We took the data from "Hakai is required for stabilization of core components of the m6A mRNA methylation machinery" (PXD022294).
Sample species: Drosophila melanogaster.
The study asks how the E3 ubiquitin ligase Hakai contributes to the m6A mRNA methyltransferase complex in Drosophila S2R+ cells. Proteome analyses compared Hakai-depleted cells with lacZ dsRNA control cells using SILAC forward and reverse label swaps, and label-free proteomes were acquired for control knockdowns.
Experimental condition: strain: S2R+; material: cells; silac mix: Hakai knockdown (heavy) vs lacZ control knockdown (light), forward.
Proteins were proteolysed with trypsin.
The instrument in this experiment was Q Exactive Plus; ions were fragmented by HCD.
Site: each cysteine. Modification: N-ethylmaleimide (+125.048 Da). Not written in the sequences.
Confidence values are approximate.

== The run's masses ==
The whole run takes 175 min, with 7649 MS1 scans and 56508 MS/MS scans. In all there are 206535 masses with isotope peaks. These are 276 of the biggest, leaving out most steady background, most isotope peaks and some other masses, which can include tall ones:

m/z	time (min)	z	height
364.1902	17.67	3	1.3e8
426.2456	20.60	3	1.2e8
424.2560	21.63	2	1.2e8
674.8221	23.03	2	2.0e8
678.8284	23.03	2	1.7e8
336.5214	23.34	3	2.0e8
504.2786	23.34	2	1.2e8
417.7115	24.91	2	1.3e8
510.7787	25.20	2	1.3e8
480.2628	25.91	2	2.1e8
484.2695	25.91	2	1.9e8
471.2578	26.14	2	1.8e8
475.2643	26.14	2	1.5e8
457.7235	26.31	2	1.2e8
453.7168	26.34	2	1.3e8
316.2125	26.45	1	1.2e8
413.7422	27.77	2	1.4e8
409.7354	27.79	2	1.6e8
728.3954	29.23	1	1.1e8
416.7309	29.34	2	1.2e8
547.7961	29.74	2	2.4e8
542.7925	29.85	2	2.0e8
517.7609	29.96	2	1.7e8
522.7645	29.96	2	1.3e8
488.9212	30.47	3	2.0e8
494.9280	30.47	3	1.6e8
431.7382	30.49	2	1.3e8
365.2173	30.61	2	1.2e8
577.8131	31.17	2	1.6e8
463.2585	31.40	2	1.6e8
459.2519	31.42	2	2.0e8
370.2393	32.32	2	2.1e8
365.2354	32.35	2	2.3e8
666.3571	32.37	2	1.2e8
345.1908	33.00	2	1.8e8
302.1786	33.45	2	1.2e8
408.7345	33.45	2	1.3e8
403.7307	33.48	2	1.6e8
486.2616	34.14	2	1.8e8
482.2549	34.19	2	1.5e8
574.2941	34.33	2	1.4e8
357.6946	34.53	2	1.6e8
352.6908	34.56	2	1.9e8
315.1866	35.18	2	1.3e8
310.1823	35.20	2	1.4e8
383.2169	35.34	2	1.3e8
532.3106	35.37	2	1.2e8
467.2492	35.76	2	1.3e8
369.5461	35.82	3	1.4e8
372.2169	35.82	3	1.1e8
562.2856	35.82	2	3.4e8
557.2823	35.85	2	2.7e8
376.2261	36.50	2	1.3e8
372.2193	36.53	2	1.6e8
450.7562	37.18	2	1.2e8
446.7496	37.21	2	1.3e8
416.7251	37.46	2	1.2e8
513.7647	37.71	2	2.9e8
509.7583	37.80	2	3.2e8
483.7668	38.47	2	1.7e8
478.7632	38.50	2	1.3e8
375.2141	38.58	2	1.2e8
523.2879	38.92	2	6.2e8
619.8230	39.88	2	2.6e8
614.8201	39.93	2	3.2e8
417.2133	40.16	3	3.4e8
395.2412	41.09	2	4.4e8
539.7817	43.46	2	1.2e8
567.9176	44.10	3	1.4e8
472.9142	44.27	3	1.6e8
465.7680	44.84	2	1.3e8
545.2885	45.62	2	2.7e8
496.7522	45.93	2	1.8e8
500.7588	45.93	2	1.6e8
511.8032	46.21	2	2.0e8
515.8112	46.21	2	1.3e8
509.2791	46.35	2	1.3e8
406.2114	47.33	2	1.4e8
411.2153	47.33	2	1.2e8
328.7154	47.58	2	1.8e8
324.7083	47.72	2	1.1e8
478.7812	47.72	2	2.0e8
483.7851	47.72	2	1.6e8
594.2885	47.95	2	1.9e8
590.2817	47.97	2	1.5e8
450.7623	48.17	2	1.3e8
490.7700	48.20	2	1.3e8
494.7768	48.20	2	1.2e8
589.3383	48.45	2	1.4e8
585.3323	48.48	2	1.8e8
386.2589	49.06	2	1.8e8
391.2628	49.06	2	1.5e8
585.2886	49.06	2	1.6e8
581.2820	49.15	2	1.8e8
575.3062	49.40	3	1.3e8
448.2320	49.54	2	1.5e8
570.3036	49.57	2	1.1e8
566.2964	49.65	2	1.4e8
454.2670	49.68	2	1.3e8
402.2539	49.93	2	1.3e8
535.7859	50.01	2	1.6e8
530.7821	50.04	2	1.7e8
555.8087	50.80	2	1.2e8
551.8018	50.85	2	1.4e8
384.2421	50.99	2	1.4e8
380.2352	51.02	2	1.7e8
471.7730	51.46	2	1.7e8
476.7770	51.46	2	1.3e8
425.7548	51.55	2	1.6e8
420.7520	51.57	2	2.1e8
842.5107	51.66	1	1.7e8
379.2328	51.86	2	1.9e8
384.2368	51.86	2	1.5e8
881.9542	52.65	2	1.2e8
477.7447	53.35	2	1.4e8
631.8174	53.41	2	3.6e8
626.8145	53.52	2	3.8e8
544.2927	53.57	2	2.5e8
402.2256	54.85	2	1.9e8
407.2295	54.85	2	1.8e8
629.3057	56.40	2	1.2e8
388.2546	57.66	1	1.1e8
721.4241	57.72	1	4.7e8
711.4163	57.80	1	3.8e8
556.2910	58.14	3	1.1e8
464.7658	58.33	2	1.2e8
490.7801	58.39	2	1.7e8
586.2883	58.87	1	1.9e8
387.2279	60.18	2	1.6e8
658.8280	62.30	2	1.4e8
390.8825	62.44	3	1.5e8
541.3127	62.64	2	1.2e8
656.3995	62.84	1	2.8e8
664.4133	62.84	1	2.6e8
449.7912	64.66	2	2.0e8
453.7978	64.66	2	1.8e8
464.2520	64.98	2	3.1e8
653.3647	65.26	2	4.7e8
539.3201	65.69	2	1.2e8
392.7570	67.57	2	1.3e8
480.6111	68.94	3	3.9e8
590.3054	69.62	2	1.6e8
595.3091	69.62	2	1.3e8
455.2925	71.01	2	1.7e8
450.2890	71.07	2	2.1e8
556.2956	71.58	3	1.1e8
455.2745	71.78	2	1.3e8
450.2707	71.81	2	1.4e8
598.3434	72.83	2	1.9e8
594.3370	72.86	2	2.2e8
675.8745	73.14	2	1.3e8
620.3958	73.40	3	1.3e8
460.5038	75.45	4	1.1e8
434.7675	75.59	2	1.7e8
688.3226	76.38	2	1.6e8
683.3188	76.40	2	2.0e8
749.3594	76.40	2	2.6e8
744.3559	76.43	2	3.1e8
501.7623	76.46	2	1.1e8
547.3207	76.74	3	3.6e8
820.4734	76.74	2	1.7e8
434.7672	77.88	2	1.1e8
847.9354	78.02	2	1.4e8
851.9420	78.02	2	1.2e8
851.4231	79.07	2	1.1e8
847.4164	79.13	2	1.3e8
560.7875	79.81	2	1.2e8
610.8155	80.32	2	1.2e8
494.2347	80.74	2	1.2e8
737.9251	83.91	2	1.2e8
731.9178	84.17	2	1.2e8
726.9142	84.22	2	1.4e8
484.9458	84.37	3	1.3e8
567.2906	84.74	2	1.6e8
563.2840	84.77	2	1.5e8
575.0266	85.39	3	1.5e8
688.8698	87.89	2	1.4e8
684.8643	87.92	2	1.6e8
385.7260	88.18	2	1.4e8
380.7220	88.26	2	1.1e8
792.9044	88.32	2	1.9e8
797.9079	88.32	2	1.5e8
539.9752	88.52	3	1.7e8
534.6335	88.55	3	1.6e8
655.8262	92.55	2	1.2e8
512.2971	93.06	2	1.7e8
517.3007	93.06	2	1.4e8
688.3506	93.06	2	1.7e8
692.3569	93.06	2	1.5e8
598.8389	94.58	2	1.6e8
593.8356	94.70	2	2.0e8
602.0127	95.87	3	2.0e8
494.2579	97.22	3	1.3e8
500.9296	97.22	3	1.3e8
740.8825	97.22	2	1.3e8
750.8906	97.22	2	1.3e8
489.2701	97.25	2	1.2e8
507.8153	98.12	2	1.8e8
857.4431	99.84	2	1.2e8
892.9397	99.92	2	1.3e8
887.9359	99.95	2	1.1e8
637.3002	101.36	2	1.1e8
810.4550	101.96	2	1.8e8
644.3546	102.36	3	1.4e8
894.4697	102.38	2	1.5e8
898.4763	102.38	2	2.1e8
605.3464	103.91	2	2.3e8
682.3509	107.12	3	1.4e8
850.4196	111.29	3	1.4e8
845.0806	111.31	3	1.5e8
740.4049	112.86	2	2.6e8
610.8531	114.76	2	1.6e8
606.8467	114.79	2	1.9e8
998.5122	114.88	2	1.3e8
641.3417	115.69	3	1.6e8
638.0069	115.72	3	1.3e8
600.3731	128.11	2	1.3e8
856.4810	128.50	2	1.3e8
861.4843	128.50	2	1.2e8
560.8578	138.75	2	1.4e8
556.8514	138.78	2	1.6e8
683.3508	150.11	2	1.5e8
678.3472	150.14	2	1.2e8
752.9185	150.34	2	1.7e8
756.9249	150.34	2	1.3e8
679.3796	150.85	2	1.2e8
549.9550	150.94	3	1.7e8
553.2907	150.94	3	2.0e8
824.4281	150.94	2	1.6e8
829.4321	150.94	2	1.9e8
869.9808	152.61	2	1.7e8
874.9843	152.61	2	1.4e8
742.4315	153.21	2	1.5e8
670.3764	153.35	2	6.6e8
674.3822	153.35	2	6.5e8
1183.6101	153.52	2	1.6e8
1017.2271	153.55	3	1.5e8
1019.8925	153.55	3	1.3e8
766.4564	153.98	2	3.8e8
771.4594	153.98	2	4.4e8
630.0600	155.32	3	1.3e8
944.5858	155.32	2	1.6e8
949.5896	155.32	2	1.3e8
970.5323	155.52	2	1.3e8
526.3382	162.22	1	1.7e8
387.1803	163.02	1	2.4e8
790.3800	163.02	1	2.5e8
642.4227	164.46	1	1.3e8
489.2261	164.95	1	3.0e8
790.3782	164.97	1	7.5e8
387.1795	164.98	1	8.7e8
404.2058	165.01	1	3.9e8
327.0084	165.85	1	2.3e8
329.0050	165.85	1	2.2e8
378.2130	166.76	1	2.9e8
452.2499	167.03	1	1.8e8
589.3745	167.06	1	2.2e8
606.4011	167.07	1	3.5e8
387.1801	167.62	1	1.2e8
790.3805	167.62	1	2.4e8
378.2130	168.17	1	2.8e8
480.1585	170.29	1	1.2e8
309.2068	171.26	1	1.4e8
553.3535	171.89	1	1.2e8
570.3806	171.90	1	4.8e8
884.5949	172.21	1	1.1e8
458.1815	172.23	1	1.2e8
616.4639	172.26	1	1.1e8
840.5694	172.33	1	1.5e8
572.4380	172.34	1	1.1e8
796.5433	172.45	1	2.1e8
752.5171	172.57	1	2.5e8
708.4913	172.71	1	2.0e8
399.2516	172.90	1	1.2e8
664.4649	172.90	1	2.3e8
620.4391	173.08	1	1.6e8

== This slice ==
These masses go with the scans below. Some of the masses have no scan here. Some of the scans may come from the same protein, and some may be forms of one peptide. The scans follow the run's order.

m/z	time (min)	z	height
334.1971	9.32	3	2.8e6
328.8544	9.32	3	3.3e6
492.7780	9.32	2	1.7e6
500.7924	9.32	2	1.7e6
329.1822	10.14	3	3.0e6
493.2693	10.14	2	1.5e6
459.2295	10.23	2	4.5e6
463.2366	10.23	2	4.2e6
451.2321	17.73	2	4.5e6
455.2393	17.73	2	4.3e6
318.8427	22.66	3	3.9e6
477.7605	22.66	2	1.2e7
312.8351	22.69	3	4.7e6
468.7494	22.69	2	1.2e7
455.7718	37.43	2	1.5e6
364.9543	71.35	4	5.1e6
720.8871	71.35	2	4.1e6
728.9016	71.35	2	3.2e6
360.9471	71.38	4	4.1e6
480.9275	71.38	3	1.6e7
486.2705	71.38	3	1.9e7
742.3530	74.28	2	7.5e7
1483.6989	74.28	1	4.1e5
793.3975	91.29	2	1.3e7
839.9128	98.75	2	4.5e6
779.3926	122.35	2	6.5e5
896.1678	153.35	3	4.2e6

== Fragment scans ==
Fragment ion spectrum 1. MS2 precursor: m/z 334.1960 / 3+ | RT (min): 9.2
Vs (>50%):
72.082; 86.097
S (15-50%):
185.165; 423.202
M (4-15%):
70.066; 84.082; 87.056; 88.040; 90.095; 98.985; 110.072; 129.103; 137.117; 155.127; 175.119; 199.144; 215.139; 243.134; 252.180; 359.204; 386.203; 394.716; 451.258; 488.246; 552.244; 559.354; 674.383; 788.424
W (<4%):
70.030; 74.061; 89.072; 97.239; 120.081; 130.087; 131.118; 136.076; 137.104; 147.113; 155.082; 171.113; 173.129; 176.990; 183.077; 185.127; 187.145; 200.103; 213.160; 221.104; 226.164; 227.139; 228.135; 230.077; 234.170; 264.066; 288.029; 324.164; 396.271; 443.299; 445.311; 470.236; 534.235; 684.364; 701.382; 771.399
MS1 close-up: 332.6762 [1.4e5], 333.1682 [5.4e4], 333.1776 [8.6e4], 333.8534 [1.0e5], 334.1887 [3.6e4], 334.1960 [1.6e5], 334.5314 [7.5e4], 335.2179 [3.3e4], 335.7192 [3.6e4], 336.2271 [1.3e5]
Top candidate: VINDNGK[+8.0142]PK[+8.0142]
Match probability: 90%
Alternatives: -
From: Heat shock protein 68 (Hsp68, O97125)
Ions assigned: immonium P (70.066); immonium V (72.082); immonium L/I (86.097); immonium N (87.056); immonium D (88.040); y1-H2O (137.117); y1 (155.127); a2 (185.165); b2 (213.160); IN internal (228.135); ND internal (230.077); y2-H2O (234.170); y2 (252.180); y7-NH3 2+ (386.203); y7 2+ (394.716); y4 (445.311); y8 2+ (451.258); y5 (559.354); y6 (674.383); y7-NH3 (771.399); y7 (788.424)

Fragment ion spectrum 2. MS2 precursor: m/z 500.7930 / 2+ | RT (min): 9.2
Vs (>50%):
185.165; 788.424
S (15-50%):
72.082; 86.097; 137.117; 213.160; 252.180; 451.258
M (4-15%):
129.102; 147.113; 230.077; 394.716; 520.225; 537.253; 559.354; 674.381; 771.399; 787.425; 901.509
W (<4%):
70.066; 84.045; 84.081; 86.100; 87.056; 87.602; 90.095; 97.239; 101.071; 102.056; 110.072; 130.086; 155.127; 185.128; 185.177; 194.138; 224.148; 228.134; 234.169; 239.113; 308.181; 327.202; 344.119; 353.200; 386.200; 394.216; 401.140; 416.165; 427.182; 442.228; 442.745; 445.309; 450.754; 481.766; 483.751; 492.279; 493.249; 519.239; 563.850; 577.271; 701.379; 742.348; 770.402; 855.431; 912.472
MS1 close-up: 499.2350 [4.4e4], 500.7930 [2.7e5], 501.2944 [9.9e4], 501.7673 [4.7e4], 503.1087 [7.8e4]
Same neutral mass as scan 1, in a different charge state and at about the same time. The peaks in common include scan 1's y1, y2, y4, y5, y6, y7, y7 2+ and y8 2+.
Top candidate: VINDNGK[+8.0142]PK[+8.0142]
Match probability: 99%
Alternatives: -
From: Heat shock protein 68 (Hsp68, O97125)
Ions assigned: immonium P (70.066); immonium V (72.082); immonium L/I (86.097); immonium N (87.056); y1-H2O (137.117); y1 (155.127); a2 (185.165); GK[+8.0142] internal (194.138); b2 (213.160); IN internal (228.134); ND internal (230.077); y2-H2O (234.169); y2 (252.180); NGK[+8.0142] internal (308.181); b3 (327.202); NDN internal (344.119); y7-NH3 2+ (386.200); y7 2+ (394.716); NDNG internal (401.140); b4 (442.228); y8-NH3 2+ (442.745); y4 (445.309); y8 2+ (451.258); parent-NH3 2+ (492.279); y5 (559.354); y6 (674.381); y7-NH3 (771.399); y7 (788.424); y8 (901.509)

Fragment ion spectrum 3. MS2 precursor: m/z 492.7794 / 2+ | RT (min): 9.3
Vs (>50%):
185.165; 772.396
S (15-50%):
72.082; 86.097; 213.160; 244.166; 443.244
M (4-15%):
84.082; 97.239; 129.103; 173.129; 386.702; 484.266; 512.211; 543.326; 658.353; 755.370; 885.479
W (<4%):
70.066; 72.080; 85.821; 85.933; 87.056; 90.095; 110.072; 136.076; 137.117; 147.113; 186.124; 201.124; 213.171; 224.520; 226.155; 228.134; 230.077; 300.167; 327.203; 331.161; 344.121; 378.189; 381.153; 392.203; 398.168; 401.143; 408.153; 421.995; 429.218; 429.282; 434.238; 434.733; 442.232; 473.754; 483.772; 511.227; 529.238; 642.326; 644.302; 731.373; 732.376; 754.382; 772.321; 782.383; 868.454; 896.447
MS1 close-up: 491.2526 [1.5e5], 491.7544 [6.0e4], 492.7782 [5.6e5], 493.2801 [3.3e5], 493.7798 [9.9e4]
Relative to scan 1, the neutral mass is about 16.02 Da lighter. The peaks in common include scan 1's b2. Moved by the same mass, divided by the ion's charge: that scan's y4 to 429.282, y5 to 543.326, y6 to 658.353, y7 to 772.396, y7 2+ to 386.702.
Top candidate: VINDNGKPK
Match probability: 99%
Alternatives: -
From: Heat shock protein 68 (Hsp68, O97125)
Ions assigned: immonium P (70.066); immonium V (72.082); immonium K-NH3 (84.082); immonium L/I (86.097); immonium N (87.056); y1-H2O (129.103); y1 (147.113); a2 (185.165); GK internal (186.124); b2 (213.160); y2-H2O (226.155); IN internal (228.134); ND internal (230.077); y2 (244.166); NGK internal (300.167); b3 (327.203); NDN internal (344.121); y7-NH3 2+ (378.189); y7 2+ (386.702); NDNG internal (401.143); y4 (429.282); y8-H2O 2+ (434.238); y8-NH3 2+ (434.733); b4 (442.232); y8 2+ (443.244); parent-H2O 2+ (483.772); parent-NH3 2+ (484.266); y5 (543.326); y6 (658.353); y7-H2O (754.382); y7-NH3 (755.370); y7 (772.396); y8-NH3 (868.454); y8 (885.479)

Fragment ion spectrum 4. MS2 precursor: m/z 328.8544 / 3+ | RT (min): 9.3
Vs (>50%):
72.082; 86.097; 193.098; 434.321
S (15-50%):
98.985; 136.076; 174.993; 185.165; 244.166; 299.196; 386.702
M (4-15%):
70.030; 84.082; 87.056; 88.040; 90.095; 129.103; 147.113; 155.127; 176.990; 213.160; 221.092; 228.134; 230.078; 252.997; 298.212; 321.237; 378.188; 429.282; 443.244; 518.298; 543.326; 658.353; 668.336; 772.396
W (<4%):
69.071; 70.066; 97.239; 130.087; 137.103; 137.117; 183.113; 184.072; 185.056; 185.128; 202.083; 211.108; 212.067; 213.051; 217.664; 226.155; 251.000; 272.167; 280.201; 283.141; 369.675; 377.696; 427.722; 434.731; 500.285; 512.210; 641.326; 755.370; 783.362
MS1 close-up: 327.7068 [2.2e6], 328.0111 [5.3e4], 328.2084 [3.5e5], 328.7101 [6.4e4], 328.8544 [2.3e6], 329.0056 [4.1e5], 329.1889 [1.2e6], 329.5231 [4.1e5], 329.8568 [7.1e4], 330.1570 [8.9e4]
Same neutral mass as scan 3, in a different charge state and at about the same time. Shared peaks include that scan's y1, y2, y4, y5, y6, y7, y7 2+ and y8 2+.
Top candidate: VINDNGKPK
Match probability: 99%
Alternatives: -
From: Heat shock protein 68 (Hsp68, O97125)
Ions assigned: immonium P (70.066); immonium V (72.082); immonium K-NH3 (84.082); immonium L/I (86.097); immonium N (87.056); immonium D (88.040); y1-H2O (129.103); y1-NH3 (130.087); y1 (147.113); a2 (185.165); ND-CO internal (202.083); b2 (213.160); y2-H2O (226.155); IN internal (228.134); ND internal (230.078); y2 (244.166); y5 2+ (272.167); y7-H2O 2+ (377.696); y7-NH3 2+ (378.188); y7 2+ (386.702); y4 (429.282); y8-NH3 2+ (434.731); y8 2+ (443.244); y5 (543.326); y6-NH3 (641.326); y6 (658.353); y7-NH3 (755.370); y7 (772.396)

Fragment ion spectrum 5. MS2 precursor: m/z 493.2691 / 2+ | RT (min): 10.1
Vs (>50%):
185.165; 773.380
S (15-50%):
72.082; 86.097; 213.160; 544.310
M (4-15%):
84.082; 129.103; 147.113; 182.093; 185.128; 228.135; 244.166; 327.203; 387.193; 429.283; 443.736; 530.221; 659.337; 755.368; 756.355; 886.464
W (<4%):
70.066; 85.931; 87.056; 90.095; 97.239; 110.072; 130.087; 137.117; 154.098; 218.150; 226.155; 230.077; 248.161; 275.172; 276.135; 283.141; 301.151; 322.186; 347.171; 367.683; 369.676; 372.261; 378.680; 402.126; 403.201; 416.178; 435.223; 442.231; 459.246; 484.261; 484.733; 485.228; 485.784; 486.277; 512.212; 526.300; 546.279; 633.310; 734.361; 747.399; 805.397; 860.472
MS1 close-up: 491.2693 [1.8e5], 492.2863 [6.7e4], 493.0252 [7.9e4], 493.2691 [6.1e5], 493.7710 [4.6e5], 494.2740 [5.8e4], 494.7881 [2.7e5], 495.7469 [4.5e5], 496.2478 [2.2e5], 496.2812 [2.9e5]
Compared with scan 3, the neutral mass is about 0.98 Da heavier. Recurring here: scan 3's b2, b3, b4, y1, y2 and y4. Moved by the same mass, divided by the ion's charge: scan 3's y5 to 544.310, y6 to 659.337, y7 to 773.380, y7 2+ to 387.193, y8 to 886.464.
Top candidate: VINDN[+0.9840]GKPK
Match probability: 99%
Alternatives: -
From: Heat shock protein 68 (Hsp68, O97125)
Ions assigned: immonium P (70.066); immonium V (72.082); immonium K-NH3 (84.082); immonium L/I (86.097); immonium N (87.056); y1-H2O (129.103); y1-NH3 (130.087); y1 (147.113); a2 (185.165); b2 (213.160); y2-H2O (226.155); IN internal (228.135); ND internal (230.077); y2 (244.166); N[+0.9840]GK internal (301.151); b3 (327.203); y3 (372.261); y7-NH3 2+ (378.680); y7 2+ (387.193); NDN[+0.9840]G internal (402.126); DN[+0.9840]GK internal (416.178); y4 (429.283); y8-NH3 2+ (435.223); b4 (442.231); y8 2+ (443.736); parent-H2O 2+ (484.261); y5 (544.310); y6 (659.337); y7-H2O (755.368); y7-NH3 (756.355); y7 (773.380); y8 (886.464)

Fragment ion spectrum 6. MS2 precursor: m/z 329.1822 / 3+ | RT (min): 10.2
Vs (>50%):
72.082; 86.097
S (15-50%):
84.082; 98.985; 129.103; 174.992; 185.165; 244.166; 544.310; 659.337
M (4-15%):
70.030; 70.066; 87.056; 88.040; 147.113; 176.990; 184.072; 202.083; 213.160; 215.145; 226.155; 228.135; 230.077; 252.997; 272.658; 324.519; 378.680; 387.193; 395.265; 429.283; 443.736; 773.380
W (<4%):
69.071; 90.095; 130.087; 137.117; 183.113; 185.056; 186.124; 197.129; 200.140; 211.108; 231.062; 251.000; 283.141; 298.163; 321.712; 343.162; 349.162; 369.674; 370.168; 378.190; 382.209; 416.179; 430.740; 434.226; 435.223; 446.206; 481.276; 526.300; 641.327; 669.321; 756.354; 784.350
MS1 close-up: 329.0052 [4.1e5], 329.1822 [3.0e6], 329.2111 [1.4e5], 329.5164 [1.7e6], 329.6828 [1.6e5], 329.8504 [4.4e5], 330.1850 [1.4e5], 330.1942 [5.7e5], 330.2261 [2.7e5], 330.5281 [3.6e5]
The same neutral mass as scan 5, at another charge and at about the same time. The peaks in common include that scan's y1, y2, y4, y5, y6, y7, y7 2+ and y8 2+.
Top candidate: VINDN[+0.9840]GKPK
Match probability: 99%
Alternatives: -
From: Heat shock protein 68 (Hsp68, O97125)
Ions assigned: immonium P (70.066); immonium V (72.082); immonium K-NH3 (84.082); immonium L/I (86.097); immonium N (87.056); immonium D (88.040); y1-H2O (129.103); y1-NH3 (130.087); y1 (147.113); a2 (185.165); GK internal (186.124); IN-CO internal (200.140); ND-CO internal (202.083); b2 (213.160); y4 2+ (215.145); y2-H2O (226.155); IN internal (228.135); ND internal (230.077); DN[+0.9840] internal (231.062); y2 (244.166); y5 2+ (272.658); IND internal (343.162); y7-H2O 2+ (378.190); y7-NH3 2+ (378.680); y7 2+ (387.193); DN[+0.9840]GK internal (416.179); y4 (429.283); y8-NH3 2+ (435.223); y8 2+ (443.736); y5 (544.310); y6-H2O (641.327); y6 (659.337); y7-NH3 (756.354); y7 (773.380)

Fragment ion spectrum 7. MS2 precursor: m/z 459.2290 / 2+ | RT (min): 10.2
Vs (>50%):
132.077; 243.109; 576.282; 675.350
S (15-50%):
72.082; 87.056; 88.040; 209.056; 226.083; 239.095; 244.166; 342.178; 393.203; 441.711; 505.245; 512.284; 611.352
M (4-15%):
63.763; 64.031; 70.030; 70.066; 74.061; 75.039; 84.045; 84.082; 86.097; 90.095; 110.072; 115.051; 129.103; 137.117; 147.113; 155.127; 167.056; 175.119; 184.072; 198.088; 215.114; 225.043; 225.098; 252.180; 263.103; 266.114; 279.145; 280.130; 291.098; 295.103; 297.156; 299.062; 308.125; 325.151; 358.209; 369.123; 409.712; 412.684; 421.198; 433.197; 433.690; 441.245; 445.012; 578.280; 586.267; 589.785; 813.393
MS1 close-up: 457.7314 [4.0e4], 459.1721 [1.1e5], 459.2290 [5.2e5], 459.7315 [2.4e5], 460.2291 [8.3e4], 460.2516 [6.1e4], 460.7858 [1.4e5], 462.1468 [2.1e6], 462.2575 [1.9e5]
Top candidate: NQVAM[+15.9949]NPK
Match probability: 99%
Alternatives: -
From: Heat shock protein 68 (Hsp68, O97125)
Ions assigned: immonium P (70.066); immonium V (72.082); immonium Q-NH3 (84.045); immonium K-NH3 (84.082); a1 (87.056); y1-H2O (129.103); y1 (147.113); a2 (215.114); b2-H2O (225.098); b2-NH3 (226.083); b2 (243.109); y2 (244.166); y5-NH3 2+ (280.130); b3-NH3 (325.151); b3 (342.178); y3 (358.209); y4-CH4SO (441.245); y4 (505.245); y5-CH4SO (512.284); y5 (576.282); y6-CH4SO (611.352); y6 (675.350)

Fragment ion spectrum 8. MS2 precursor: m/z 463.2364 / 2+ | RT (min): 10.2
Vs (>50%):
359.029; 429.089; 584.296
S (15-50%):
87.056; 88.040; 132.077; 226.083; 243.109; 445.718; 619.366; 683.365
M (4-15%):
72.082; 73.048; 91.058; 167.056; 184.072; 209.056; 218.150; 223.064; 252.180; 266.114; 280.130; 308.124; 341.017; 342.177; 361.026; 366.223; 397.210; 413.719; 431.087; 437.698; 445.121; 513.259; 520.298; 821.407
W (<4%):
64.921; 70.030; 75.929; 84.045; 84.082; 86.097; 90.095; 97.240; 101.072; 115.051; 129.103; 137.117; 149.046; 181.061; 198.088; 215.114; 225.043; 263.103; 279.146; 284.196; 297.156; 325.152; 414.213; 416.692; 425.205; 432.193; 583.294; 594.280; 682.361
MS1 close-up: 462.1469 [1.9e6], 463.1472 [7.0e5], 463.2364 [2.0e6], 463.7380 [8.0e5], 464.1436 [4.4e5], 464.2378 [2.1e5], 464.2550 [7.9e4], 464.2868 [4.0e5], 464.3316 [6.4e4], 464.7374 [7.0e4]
Against scan 7, the neutral mass is about 8.01 Da heavier. The peaks in common include that scan's b2 and b3. Moved by the same mass: that scan's y2 to 252.180, y3 to 366.223, y4 to 513.259, y5 to 584.296, y6 to 683.365.
Top candidate: NQVAM[+15.9949]NPK[+8.0142]
Match probability: 99%
Alternatives: -
From: Heat shock protein 68 (Hsp68, O97125)
Ions assigned: immonium V (72.082); immonium Q-NH3 (84.045); a1 (87.056); immonium Q (101.072); y1-H2O (137.117); a2 (215.114); b2-NH3 (226.083); b2 (243.109); y2 (252.180); b3-NH3 (325.152); b3 (342.177); y3 (366.223); VAM[+15.9949]N internal (432.193); y4 (513.259); y5-CH4SO (520.298); y5 (584.296); y6-CH4SO (619.366); y6 (683.365)

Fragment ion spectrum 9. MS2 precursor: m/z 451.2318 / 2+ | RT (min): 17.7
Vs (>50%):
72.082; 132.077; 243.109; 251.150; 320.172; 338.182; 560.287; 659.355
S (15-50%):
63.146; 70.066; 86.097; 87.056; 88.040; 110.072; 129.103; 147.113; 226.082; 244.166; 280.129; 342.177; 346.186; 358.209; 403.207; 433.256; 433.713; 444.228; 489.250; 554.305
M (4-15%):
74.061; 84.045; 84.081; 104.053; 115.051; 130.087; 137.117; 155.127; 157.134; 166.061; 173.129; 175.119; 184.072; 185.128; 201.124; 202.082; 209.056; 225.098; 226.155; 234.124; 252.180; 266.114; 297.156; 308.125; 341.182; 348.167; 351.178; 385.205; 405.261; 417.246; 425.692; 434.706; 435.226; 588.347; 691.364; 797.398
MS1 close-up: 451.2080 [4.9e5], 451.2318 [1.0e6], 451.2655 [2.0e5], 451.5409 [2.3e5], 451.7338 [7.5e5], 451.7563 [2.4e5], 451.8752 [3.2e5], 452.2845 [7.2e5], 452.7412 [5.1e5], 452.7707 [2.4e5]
Against scan 7, the neutral mass is about 15.99 Da lighter. Recurring here: that scan's b2, b3, y1, y2 and y3. Moved by the same mass: that scan's y4 to 489.250, y5 to 560.287, y6 to 659.355.
Top candidate: NQVAMNPK
Match probability: 99%
Alternatives: -
From: Heat shock protein 68 (Hsp68, O97125)
Ions assigned: immonium P (70.066); immonium V (72.082); immonium Q-NH3 (84.045); immonium K-NH3 (84.081); a1 (87.056); immonium M (104.053); y1-H2O (129.103); y1-NH3 (130.087); y1 (147.113); b2-H2O (225.098); b2-NH3 (226.082); y2-H2O (226.155); b2 (243.109); y2 (244.166); y3-NH3 (341.182); b3 (342.177); y3 (358.209); y4 (489.250); y5 (560.287); y6 (659.355)

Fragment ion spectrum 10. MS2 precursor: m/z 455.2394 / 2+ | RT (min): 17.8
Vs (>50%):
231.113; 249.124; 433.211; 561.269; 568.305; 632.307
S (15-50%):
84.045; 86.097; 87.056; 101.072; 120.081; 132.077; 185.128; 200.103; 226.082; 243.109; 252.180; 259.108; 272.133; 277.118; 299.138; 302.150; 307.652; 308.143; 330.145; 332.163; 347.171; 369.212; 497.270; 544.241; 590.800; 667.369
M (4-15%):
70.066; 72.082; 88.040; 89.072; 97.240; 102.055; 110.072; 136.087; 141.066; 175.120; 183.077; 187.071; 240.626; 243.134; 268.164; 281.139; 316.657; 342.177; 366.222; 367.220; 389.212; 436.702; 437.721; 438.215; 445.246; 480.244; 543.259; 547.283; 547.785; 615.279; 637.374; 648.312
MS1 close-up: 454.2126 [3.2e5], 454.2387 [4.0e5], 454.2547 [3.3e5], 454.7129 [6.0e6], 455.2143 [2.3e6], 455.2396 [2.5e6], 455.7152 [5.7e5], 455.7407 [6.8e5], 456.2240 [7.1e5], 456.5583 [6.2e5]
Relative to scan 9, the neutral mass is about 8.02 Da heavier. Recurring here: scan 9's b2 and b3. Shifted by that mass: that scan's y2 to 252.180, y3 to 366.222, y5 to 568.305, y6 to 667.369.
Top candidate: NQVAMNPK[+8.0142]
Match probability: 99%
Alternatives: -
From: Heat shock protein 68 (Hsp68, O97125)
Ions assigned: immonium P (70.066); immonium V (72.082); immonium Q-NH3 (84.045); a1 (87.056); immonium Q (101.072); b2-NH3 (226.082); b2 (243.109); y2 (252.180); b3 (342.177); y3 (366.222); y5 (568.305); y6 (667.369)

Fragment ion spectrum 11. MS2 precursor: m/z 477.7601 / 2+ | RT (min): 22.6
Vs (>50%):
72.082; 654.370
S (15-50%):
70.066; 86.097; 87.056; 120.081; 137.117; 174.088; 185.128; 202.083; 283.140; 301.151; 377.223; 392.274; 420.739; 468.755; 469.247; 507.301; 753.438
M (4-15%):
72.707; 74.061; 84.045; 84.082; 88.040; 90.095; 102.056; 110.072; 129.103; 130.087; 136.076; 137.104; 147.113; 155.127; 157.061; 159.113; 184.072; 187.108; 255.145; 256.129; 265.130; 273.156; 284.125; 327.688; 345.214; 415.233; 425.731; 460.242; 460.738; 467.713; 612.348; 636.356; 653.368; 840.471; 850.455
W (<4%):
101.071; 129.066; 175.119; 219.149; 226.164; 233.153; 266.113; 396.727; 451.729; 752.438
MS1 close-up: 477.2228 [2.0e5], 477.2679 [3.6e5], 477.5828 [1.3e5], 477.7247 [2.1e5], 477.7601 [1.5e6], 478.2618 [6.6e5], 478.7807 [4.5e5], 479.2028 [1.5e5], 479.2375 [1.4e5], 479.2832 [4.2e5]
Top candidate: NSVFDAK[+8.0142]R[+10.0083]
Match probability: 99%
Alternatives: -
From: Heat shock protein 68 (Hsp68, O97125)
Ions assigned: immonium V (72.082); a1 (87.056); immonium D (88.040); immonium F (120.081); SV-CO internal (159.113); a2 (174.088); b2-H2O (184.072); y1 (185.128); SV internal (187.108); b2 (202.083); a3 (273.156); b3-H2O (283.140); b3-NH3 (284.125); b3 (301.151); y5 2+ (327.688); y6 2+ (377.223); y3 (392.274); y7 2+ (420.739); parent-H2O 2+ (468.755); parent-NH3 2+ (469.247); y4 (507.301); y5-H2O (636.356); y5 (654.370); y6 (753.438); y7 (840.471)

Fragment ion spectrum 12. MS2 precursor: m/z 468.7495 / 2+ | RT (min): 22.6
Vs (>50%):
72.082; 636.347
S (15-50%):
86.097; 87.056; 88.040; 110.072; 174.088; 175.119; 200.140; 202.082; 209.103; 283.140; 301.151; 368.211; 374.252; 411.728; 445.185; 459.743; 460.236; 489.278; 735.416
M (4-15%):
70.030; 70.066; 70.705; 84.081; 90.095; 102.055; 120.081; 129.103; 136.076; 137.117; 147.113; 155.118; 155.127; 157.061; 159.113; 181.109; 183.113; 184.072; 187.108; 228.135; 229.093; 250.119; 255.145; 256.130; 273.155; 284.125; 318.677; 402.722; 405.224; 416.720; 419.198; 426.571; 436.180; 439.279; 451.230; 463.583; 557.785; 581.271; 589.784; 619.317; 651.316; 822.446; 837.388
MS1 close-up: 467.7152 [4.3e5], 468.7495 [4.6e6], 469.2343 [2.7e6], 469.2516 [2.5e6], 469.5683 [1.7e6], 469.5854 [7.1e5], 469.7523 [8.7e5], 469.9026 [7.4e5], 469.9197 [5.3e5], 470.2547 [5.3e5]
Relative to scan 11, this peptide measures about 18.02 Da lighter. The peaks in common include scan 11's b2 and b3. Moved by the same mass, divided by the ion's charge: that scan's y3 to 374.252, y4 to 489.278, y5 to 636.347, y5 2+ to 318.677, y6 to 735.416.
Top candidate: NSVFDAKR
Match probability: 99%
Alternatives: -
From: Heat shock protein 68 (Hsp68, O97125)
Ions assigned: immonium V (72.082); immonium K-NH3 (84.081); a1 (87.056); immonium D (88.040); immonium F (120.081); SV-CO internal (159.113); a2 (174.088); y1 (175.119); b2-H2O (184.072); SV internal (187.108); AK internal (200.140); b2 (202.082); a3 (273.155); b3-H2O (283.140); b3-NH3 (284.125); b3 (301.151); y5 2+ (318.677); y6 2+ (368.211); y3 (374.252); y7-H2O 2+ (402.722); y7 2+ (411.728); parent-H2O 2+ (459.743); parent-NH3 2+ (460.236); y4 (489.278); y5-NH3 (619.317); y5 (636.347); y6 (735.416); y7 (822.446)

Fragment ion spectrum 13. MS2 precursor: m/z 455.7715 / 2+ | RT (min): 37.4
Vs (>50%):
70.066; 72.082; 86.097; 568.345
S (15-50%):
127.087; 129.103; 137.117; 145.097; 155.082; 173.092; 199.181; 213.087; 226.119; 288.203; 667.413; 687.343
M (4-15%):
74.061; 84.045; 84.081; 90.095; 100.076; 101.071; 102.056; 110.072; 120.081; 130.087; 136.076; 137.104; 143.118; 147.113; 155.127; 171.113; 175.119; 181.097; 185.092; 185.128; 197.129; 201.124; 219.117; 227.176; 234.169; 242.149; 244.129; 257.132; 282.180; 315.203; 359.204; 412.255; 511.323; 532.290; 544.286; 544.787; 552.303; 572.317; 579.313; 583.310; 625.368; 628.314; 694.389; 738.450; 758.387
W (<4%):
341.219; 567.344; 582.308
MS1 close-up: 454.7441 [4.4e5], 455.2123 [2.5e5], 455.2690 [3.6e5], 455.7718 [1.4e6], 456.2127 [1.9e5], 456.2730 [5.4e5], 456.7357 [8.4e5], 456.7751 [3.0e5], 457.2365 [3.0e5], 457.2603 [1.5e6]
Top candidate: not identified

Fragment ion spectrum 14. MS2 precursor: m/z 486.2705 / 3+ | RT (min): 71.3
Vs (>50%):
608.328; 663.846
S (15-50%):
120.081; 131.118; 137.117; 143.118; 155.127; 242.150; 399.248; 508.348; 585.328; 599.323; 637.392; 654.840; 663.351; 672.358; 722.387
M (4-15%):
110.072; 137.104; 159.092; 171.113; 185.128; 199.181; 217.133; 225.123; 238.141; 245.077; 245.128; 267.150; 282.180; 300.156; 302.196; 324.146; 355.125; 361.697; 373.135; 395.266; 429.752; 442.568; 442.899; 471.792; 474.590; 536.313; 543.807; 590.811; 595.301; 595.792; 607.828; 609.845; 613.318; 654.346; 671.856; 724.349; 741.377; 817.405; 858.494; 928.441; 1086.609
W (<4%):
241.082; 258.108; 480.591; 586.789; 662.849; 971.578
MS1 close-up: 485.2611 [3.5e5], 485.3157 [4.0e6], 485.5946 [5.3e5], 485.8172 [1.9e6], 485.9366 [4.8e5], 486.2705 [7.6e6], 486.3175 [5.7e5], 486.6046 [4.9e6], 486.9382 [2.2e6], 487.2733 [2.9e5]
Top candidate: IQEDIK[+8.0142]HWPFK[+8.0142]
Match probability: 99%
Alternatives: -
From: Heat shock protein 68 (Hsp68, O97125)
Ions assigned: immonium H (110.072); immonium F (120.081); y1-H2O (137.117); y1 (155.127); immonium W (159.092); PF-CO internal (217.133); b2-NH3 (225.123); b2 (242.150); ED internal (245.077); PF internal (245.128); QE internal (258.108); y2 (302.196); HW internal (324.146); QED-H2O internal (355.125); y5 2+ (361.697); QED internal (373.135); y3 (399.248); y6 2+ (429.752); parent-NH3 3+ (480.591); y8 2+ (543.807); y4 (585.328); y9-H2O 2+ (599.323); y9 2+ (608.328); y10-H2O 2+ (663.351); y10-NH3 2+ (663.846); y10 2+ (672.358); y5 (722.387); y6 (858.494); y7 (971.578); y8 (1086.609)

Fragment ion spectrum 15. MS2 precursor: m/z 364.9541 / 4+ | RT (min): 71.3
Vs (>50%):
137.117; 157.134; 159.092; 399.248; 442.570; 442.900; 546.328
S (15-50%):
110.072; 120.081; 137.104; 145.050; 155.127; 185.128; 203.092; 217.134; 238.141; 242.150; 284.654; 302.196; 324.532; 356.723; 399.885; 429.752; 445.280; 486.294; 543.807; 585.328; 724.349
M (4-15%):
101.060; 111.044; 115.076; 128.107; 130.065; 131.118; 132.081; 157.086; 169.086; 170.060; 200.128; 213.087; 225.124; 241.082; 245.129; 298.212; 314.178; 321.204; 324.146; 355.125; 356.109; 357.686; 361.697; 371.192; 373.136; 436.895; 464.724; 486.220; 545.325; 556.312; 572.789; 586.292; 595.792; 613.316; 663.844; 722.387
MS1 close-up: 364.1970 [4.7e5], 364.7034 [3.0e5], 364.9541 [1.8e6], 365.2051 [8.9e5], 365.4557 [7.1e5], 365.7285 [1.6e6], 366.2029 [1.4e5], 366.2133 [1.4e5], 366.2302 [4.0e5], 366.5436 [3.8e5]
Same neutral mass as scan 14, at another charge and at about the same time. Shared peaks include that scan's y1, y2, y3, y4, y5, y5 2+, y6 2+ and y8 2+.
Top candidate: IQEDIK[+8.0142]HWPFK[+8.0142]
Match probability: 99%
Alternatives: -
From: Heat shock protein 68 (Hsp68, O97125)
Ions assigned: immonium H (110.072); immonium F (120.081); y1-H2O (137.117); y1 (155.127); immonium W (159.092); y3 2+ (200.128); b2-NH3 (225.124); b2 (242.150); y4-NH3 2+ (284.654); y2 (302.196); y7 3+ (324.532); QED-H2O internal (355.125); y5 2+ (361.697); b3 (371.192); QED internal (373.136); y3 (399.248); y6 2+ (429.752); b4 (486.220); y7 2+ (486.294); y8 2+ (543.807); y4 (585.328); y10-NH3 2+ (663.844); y5 (722.387)

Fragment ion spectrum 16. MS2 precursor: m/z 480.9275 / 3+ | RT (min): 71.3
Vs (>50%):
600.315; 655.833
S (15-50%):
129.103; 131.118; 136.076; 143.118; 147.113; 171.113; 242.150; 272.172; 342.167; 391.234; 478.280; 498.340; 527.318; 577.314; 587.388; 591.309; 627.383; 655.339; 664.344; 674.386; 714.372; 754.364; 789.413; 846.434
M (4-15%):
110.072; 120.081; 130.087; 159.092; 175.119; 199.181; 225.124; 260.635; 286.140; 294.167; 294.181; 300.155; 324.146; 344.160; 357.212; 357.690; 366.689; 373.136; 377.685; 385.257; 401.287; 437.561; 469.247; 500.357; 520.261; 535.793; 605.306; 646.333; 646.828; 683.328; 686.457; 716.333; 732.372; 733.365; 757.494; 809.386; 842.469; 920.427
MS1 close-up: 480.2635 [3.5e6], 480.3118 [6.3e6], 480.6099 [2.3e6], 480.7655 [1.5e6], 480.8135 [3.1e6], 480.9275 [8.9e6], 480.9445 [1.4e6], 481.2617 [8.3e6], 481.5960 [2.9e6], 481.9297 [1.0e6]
Relative to scan 15, this peptide measures about 16.03 Da lighter. Shared peaks include scan 15's b2. Moved by the same mass, divided by the ion's charge: scan 15's y7 2+ to 478.280, y8 2+ to 535.793.
Top candidate: IQEDIKHWPFK
Match probability: 99%
Alternatives: -
From: Heat shock protein 68 (Hsp68, O97125)
Ions assigned: immonium H (110.072); immonium F (120.081); y1-H2O (129.103); y1-NH3 (130.087); y1 (147.113); immonium W (159.092); b2-NH3 (225.124); b2 (242.150); y2 (294.181); HW internal (324.146); DIK internal (357.212); y5 2+ (357.690); QED internal (373.136); y3 (391.234); y7 2+ (478.280); y8 2+ (535.793); y4 (577.314); y9-H2O 2+ (591.309); y9 2+ (600.315); y10-H2O 2+ (655.339); y10-NH3 2+ (655.833); y10 2+ (664.344); y5 (714.372); y6 (842.469)

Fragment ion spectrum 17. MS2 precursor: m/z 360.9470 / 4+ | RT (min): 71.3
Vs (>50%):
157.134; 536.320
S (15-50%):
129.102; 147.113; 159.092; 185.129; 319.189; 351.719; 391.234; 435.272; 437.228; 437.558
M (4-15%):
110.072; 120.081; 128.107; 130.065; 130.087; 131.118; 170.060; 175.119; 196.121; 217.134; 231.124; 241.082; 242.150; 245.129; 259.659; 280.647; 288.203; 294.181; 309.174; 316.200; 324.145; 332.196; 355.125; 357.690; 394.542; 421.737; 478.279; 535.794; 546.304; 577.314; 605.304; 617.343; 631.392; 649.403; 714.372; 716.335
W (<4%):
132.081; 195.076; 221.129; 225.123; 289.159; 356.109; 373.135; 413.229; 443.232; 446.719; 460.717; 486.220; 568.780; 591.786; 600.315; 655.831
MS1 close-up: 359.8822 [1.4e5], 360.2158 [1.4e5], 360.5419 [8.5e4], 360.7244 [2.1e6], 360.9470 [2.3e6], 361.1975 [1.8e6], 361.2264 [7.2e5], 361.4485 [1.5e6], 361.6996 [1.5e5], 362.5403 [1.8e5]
Same neutral mass as scan 16, in a different charge state and at about the same time. Shared peaks include that scan's y2, y3, y4, y5, y5 2+, y7 2+, y8 2+ and y9 2+.
Top candidate: IQEDIKHWPFK
Match probability: 99%
Alternatives: -
From: Heat shock protein 68 (Hsp68, O97125)
Ions assigned: immonium H (110.072); immonium F (120.081); y1-H2O (129.102); y1-NH3 (130.087); y1 (147.113); immonium W (159.092); y3 2+ (196.121); b2-NH3 (225.123); b2 (242.150); y4-NH3 2+ (280.647); y4 2+ (289.159); y2 (294.181); y7 3+ (319.189); QED-H2O internal (355.125); y5 2+ (357.690); QED internal (373.135); y3 (391.234); y6-NH3 2+ (413.229); y6 2+ (421.737); y10 3+ (443.232); y7 2+ (478.279); b4 (486.220); y8 2+ (535.794); y4 (577.314); y9 2+ (600.315); y10-NH3 2+ (655.831); y5 (714.372)

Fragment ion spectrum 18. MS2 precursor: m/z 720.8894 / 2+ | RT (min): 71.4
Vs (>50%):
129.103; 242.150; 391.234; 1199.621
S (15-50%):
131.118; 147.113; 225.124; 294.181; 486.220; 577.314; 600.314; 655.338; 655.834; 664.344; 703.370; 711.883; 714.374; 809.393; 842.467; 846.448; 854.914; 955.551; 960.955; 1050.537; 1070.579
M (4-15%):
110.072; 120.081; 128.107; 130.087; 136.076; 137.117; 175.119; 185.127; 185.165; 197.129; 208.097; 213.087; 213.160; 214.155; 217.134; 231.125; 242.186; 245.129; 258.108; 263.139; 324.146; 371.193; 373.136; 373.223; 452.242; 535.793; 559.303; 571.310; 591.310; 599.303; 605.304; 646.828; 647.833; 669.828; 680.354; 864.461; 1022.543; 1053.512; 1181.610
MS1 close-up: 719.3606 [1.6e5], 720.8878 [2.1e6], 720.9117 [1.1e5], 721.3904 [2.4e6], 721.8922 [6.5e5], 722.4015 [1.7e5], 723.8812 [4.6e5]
The same neutral mass as scan 16, at another charge and at about the same time. The peaks in common include scan 16's y2, y3, y4, y5, y6, y8 2+, y9 2+ and y10 2+.
Top candidate: IQEDIKHWPFK
Match probability: 99%
Alternatives: -
From: Heat shock protein 68 (Hsp68, O97125)
Ions assigned: immonium H (110.072); immonium F (120.081); y1-H2O (129.103); y1-NH3 (130.087); y1 (147.113); a2 (214.155); PF-CO internal (217.134); b2-NH3 (225.124); b2 (242.150); IK internal (242.186); PF internal (245.129); QE internal (258.108); y2 (294.181); HW internal (324.146); b3 (371.193); QED internal (373.136); y3-H2O (373.223); y3 (391.234); KHW internal (452.242); b4 (486.220); y8 2+ (535.793); y4-H2O (559.303); a5 (571.310); y4 (577.314); y9-H2O 2+ (591.310); b5 (599.303); y9 2+ (600.314); b10 2+ (647.833); y10-H2O 2+ (655.338); y10-NH3 2+ (655.834); y10 2+ (664.344); parent-H2O 2+ (711.883); y5 (714.374); y6 (842.467); b7-H2O (846.448); b7 (864.461); y7 (955.551); a8 (1022.543); b8 (1050.537); y8 (1070.579); y9-H2O (1181.610); y9 (1199.621)

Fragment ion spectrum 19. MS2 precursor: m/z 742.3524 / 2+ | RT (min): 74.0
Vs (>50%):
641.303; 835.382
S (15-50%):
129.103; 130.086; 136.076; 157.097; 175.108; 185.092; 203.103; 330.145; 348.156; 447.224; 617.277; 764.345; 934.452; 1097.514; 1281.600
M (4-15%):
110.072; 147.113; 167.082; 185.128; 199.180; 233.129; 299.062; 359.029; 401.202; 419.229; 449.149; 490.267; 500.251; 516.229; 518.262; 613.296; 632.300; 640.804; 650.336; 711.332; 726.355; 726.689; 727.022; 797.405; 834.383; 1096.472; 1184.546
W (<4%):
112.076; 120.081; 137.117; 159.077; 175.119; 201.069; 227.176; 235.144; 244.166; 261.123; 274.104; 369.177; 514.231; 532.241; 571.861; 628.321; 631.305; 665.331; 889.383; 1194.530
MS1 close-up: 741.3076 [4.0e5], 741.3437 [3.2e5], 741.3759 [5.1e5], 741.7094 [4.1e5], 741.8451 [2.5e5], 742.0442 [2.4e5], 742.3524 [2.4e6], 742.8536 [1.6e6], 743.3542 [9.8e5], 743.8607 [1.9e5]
Top candidate: TTPSYVAFTDSER[+10.0083]
Match probability: 99%
Alternatives: -
From: Heat shock protein 68 (Hsp68, O97125) (or a close relative)
Ions assigned: immonium F (120.081); immonium Y (136.076); a2 (175.108); b2-H2O (185.092); y1 (185.128); b2 (203.103); PSY-H2O internal (330.145); PSY internal (348.156); b4-H2O (369.177); y3 (401.202); VAFT internal (419.229); PSYV internal (447.224); y4 (516.229); PSYVA internal (518.262); b5-H2O (532.241); y5 (617.277); b6-H2O (631.305); y11-H2O 2+ (632.300); y11 2+ (641.303); PSYVAF internal (665.331); y6 (764.345); y7 (835.382); y8 (934.452); y9 (1097.514); y10 (1184.546); y11 (1281.600)

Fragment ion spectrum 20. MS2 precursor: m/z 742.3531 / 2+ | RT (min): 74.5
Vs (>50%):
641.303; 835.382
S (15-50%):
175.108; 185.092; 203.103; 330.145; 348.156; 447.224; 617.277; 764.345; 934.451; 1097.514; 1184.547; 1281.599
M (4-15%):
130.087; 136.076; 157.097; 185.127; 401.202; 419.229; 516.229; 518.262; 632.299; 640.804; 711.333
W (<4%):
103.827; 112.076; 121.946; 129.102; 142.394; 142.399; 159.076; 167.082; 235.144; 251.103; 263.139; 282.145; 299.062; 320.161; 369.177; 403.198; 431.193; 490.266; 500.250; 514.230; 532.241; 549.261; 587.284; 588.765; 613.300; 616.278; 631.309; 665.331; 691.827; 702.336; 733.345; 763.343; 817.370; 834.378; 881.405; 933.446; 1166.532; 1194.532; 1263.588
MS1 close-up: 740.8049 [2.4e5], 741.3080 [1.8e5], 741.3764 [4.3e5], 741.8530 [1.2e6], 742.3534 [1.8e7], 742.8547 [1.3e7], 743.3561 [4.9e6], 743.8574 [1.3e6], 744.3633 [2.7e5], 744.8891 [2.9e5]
The same precursor as scan 19 and at about the same time. Recurring here: that scan's y5, y6, y7, y8, y9, y10, y11 and y11 2+.
Top candidate: TTPSYVAFTDSER[+10.0083]
Match probability: 99%
Alternatives: -
From: Heat shock protein 68 (Hsp68, O97125) (or a close relative)
Ions assigned: immonium Y (136.076); a2 (175.108); b2-H2O (185.092); y1 (185.127); b2 (203.103); YV-CO internal (235.144); SY internal (251.103); YV internal (263.139); b3-H2O (282.145); AFT internal (320.161); PSY-H2O internal (330.145); PSY internal (348.156); b4-H2O (369.177); y3 (401.202); VAFT internal (419.229); PSYV internal (447.224); y4 (516.229); PSYVA internal (518.262); b5-H2O (532.241); y9 2+ (549.261); y5 (617.277); b6-H2O (631.309); y11-H2O 2+ (632.299); y11 2+ (641.303); PSYVAF internal (665.331); y12 2+ (691.827); parent-H2O 2+ (733.345); y6 (764.345); y7-H2O (817.370); y7 (835.382); y8 (934.451); y9 (1097.514); y10-H2O (1166.532); y10 (1184.547); y11-H2O (1263.588); y11 (1281.599)

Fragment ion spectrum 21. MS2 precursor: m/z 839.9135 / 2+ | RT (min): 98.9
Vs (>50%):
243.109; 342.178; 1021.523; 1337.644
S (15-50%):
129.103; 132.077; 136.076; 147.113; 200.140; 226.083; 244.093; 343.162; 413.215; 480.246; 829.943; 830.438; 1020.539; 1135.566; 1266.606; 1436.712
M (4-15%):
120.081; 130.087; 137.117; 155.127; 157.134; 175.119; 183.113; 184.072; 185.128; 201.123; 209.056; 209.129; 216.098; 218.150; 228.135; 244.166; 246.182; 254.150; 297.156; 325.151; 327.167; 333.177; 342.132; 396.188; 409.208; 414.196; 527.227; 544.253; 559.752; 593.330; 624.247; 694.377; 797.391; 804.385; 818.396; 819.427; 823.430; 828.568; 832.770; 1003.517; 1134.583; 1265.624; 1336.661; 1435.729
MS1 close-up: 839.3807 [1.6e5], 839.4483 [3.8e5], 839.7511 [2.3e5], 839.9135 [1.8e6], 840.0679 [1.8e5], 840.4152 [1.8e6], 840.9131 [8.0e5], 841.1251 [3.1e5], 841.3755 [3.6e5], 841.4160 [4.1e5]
Top candidate: NQVAMNPTQTIFDAK isolated at M+1
Match probability: 90%
Alternatives: -
From: Heat shock 70 kDa protein cognate 4 (Hsc70-4, P11147)
Ions assigned: immonium F (120.081); y1-H2O (129.103); y1-NH3 (130.087); y1 (147.113); y2-H2O (200.140); y2-NH3 (201.123); y2 (218.150); b2-NH3 (226.083); QV internal (228.135); b2 (243.109); b3-NH3 (325.151); PTQ internal (327.167); y3 (333.177); b3 (342.178); b4-NH3 (396.188); b4 (413.215); y4 (480.246); b5-NH3 (527.227); b5 (544.253); y5 (593.330); y6 (694.377); y9-NH3 (1003.517); y9 (1020.539); y10 (1134.583); y11 (1265.624); y12 (1336.661); y13 (1435.729)

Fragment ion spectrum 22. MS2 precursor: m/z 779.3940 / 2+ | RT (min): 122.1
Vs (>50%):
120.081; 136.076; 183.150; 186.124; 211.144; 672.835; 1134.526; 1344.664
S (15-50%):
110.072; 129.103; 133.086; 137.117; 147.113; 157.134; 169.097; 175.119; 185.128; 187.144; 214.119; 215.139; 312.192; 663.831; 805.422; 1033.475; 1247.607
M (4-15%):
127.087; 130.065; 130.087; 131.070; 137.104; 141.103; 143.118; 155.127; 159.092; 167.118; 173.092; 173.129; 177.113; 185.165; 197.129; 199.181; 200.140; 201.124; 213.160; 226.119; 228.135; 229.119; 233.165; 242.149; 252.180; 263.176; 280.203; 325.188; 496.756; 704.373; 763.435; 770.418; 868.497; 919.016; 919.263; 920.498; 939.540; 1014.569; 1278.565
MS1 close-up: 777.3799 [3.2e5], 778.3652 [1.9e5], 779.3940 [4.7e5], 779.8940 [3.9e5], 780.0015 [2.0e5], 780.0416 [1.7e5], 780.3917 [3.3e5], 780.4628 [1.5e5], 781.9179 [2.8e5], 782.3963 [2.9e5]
Top candidate: unassigned

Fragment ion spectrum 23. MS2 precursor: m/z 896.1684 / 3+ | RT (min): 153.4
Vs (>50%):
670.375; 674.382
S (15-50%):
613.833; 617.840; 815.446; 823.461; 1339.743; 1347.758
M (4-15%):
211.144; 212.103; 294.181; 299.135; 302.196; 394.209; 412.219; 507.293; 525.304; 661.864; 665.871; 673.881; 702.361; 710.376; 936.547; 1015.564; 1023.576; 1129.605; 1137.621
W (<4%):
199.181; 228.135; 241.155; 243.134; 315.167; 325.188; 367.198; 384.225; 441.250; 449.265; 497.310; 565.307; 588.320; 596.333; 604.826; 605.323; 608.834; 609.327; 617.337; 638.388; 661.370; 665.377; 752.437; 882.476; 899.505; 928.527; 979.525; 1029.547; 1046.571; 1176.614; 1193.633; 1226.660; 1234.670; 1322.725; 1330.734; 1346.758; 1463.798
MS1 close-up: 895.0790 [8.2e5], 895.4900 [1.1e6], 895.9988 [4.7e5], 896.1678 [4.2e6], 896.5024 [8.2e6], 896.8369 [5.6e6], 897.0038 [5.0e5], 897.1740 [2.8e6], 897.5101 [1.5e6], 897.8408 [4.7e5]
Top candidate: no confident match

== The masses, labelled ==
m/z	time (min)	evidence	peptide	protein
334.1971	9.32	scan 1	VINDNGK[+8.0142]PK[+8.0142]	Hsp68
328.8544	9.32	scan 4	VINDNGKPK	Hsp68
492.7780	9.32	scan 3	VINDNGKPK	Hsp68
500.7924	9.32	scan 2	VINDNGK[+8.0142]PK[+8.0142]	Hsp68
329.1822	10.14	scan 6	VINDN[+0.9840]GKPK	Hsp68
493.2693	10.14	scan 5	VINDN[+0.9840]GKPK	Hsp68
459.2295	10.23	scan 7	NQVAM[+15.9949]NPK	Hsp68
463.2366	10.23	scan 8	NQVAM[+15.9949]NPK[+8.0142]	Hsp68
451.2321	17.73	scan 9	NQVAMNPK	Hsp68
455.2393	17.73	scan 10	NQVAMNPK[+8.0142]	Hsp68
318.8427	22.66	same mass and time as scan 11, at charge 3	NSVFDAK[+8.0142]R[+10.0083]	Hsp68
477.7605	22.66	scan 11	NSVFDAK[+8.0142]R[+10.0083]	Hsp68
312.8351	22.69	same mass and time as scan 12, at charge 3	NSVFDAKR	Hsp68
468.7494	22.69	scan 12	NSVFDAKR	Hsp68
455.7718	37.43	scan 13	unknown	-
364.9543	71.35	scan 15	IQEDIK[+8.0142]HWPFK[+8.0142]	Hsp68
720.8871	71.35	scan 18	IQEDIKHWPFK	Hsp68
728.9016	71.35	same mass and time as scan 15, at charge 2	IQEDIK[+8.0142]HWPFK[+8.0142]	Hsp68
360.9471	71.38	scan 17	IQEDIKHWPFK	Hsp68
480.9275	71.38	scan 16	IQEDIKHWPFK	Hsp68
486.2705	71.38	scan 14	IQEDIK[+8.0142]HWPFK[+8.0142]	Hsp68
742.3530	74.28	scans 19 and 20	TTPSYVAFTDSER[+10.0083]	Hsp68 (or a close relative)
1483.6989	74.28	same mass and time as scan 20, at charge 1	TTPSYVAFTDSER[+10.0083]	Hsp68 (or a close relative)
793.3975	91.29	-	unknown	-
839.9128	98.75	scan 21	NQVAMNPTQTIFDAK isolated at M+1	Hsc70-4
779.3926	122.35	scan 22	unknown	-
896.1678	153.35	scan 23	unknown	-

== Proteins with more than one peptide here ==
- Scans 1, 2, 3, 4, 5, 6, 7, 8, 9, 10, 11, 12, 14, 15, 16, 17, 18, 19 and 20: 5 peptides of Heat shock protein 68 (Hsp68, O97125). These scans cover residues 34-46, 54-69 and 80-99 of its 635 residues. 1 of the peptides could also come from a close relative.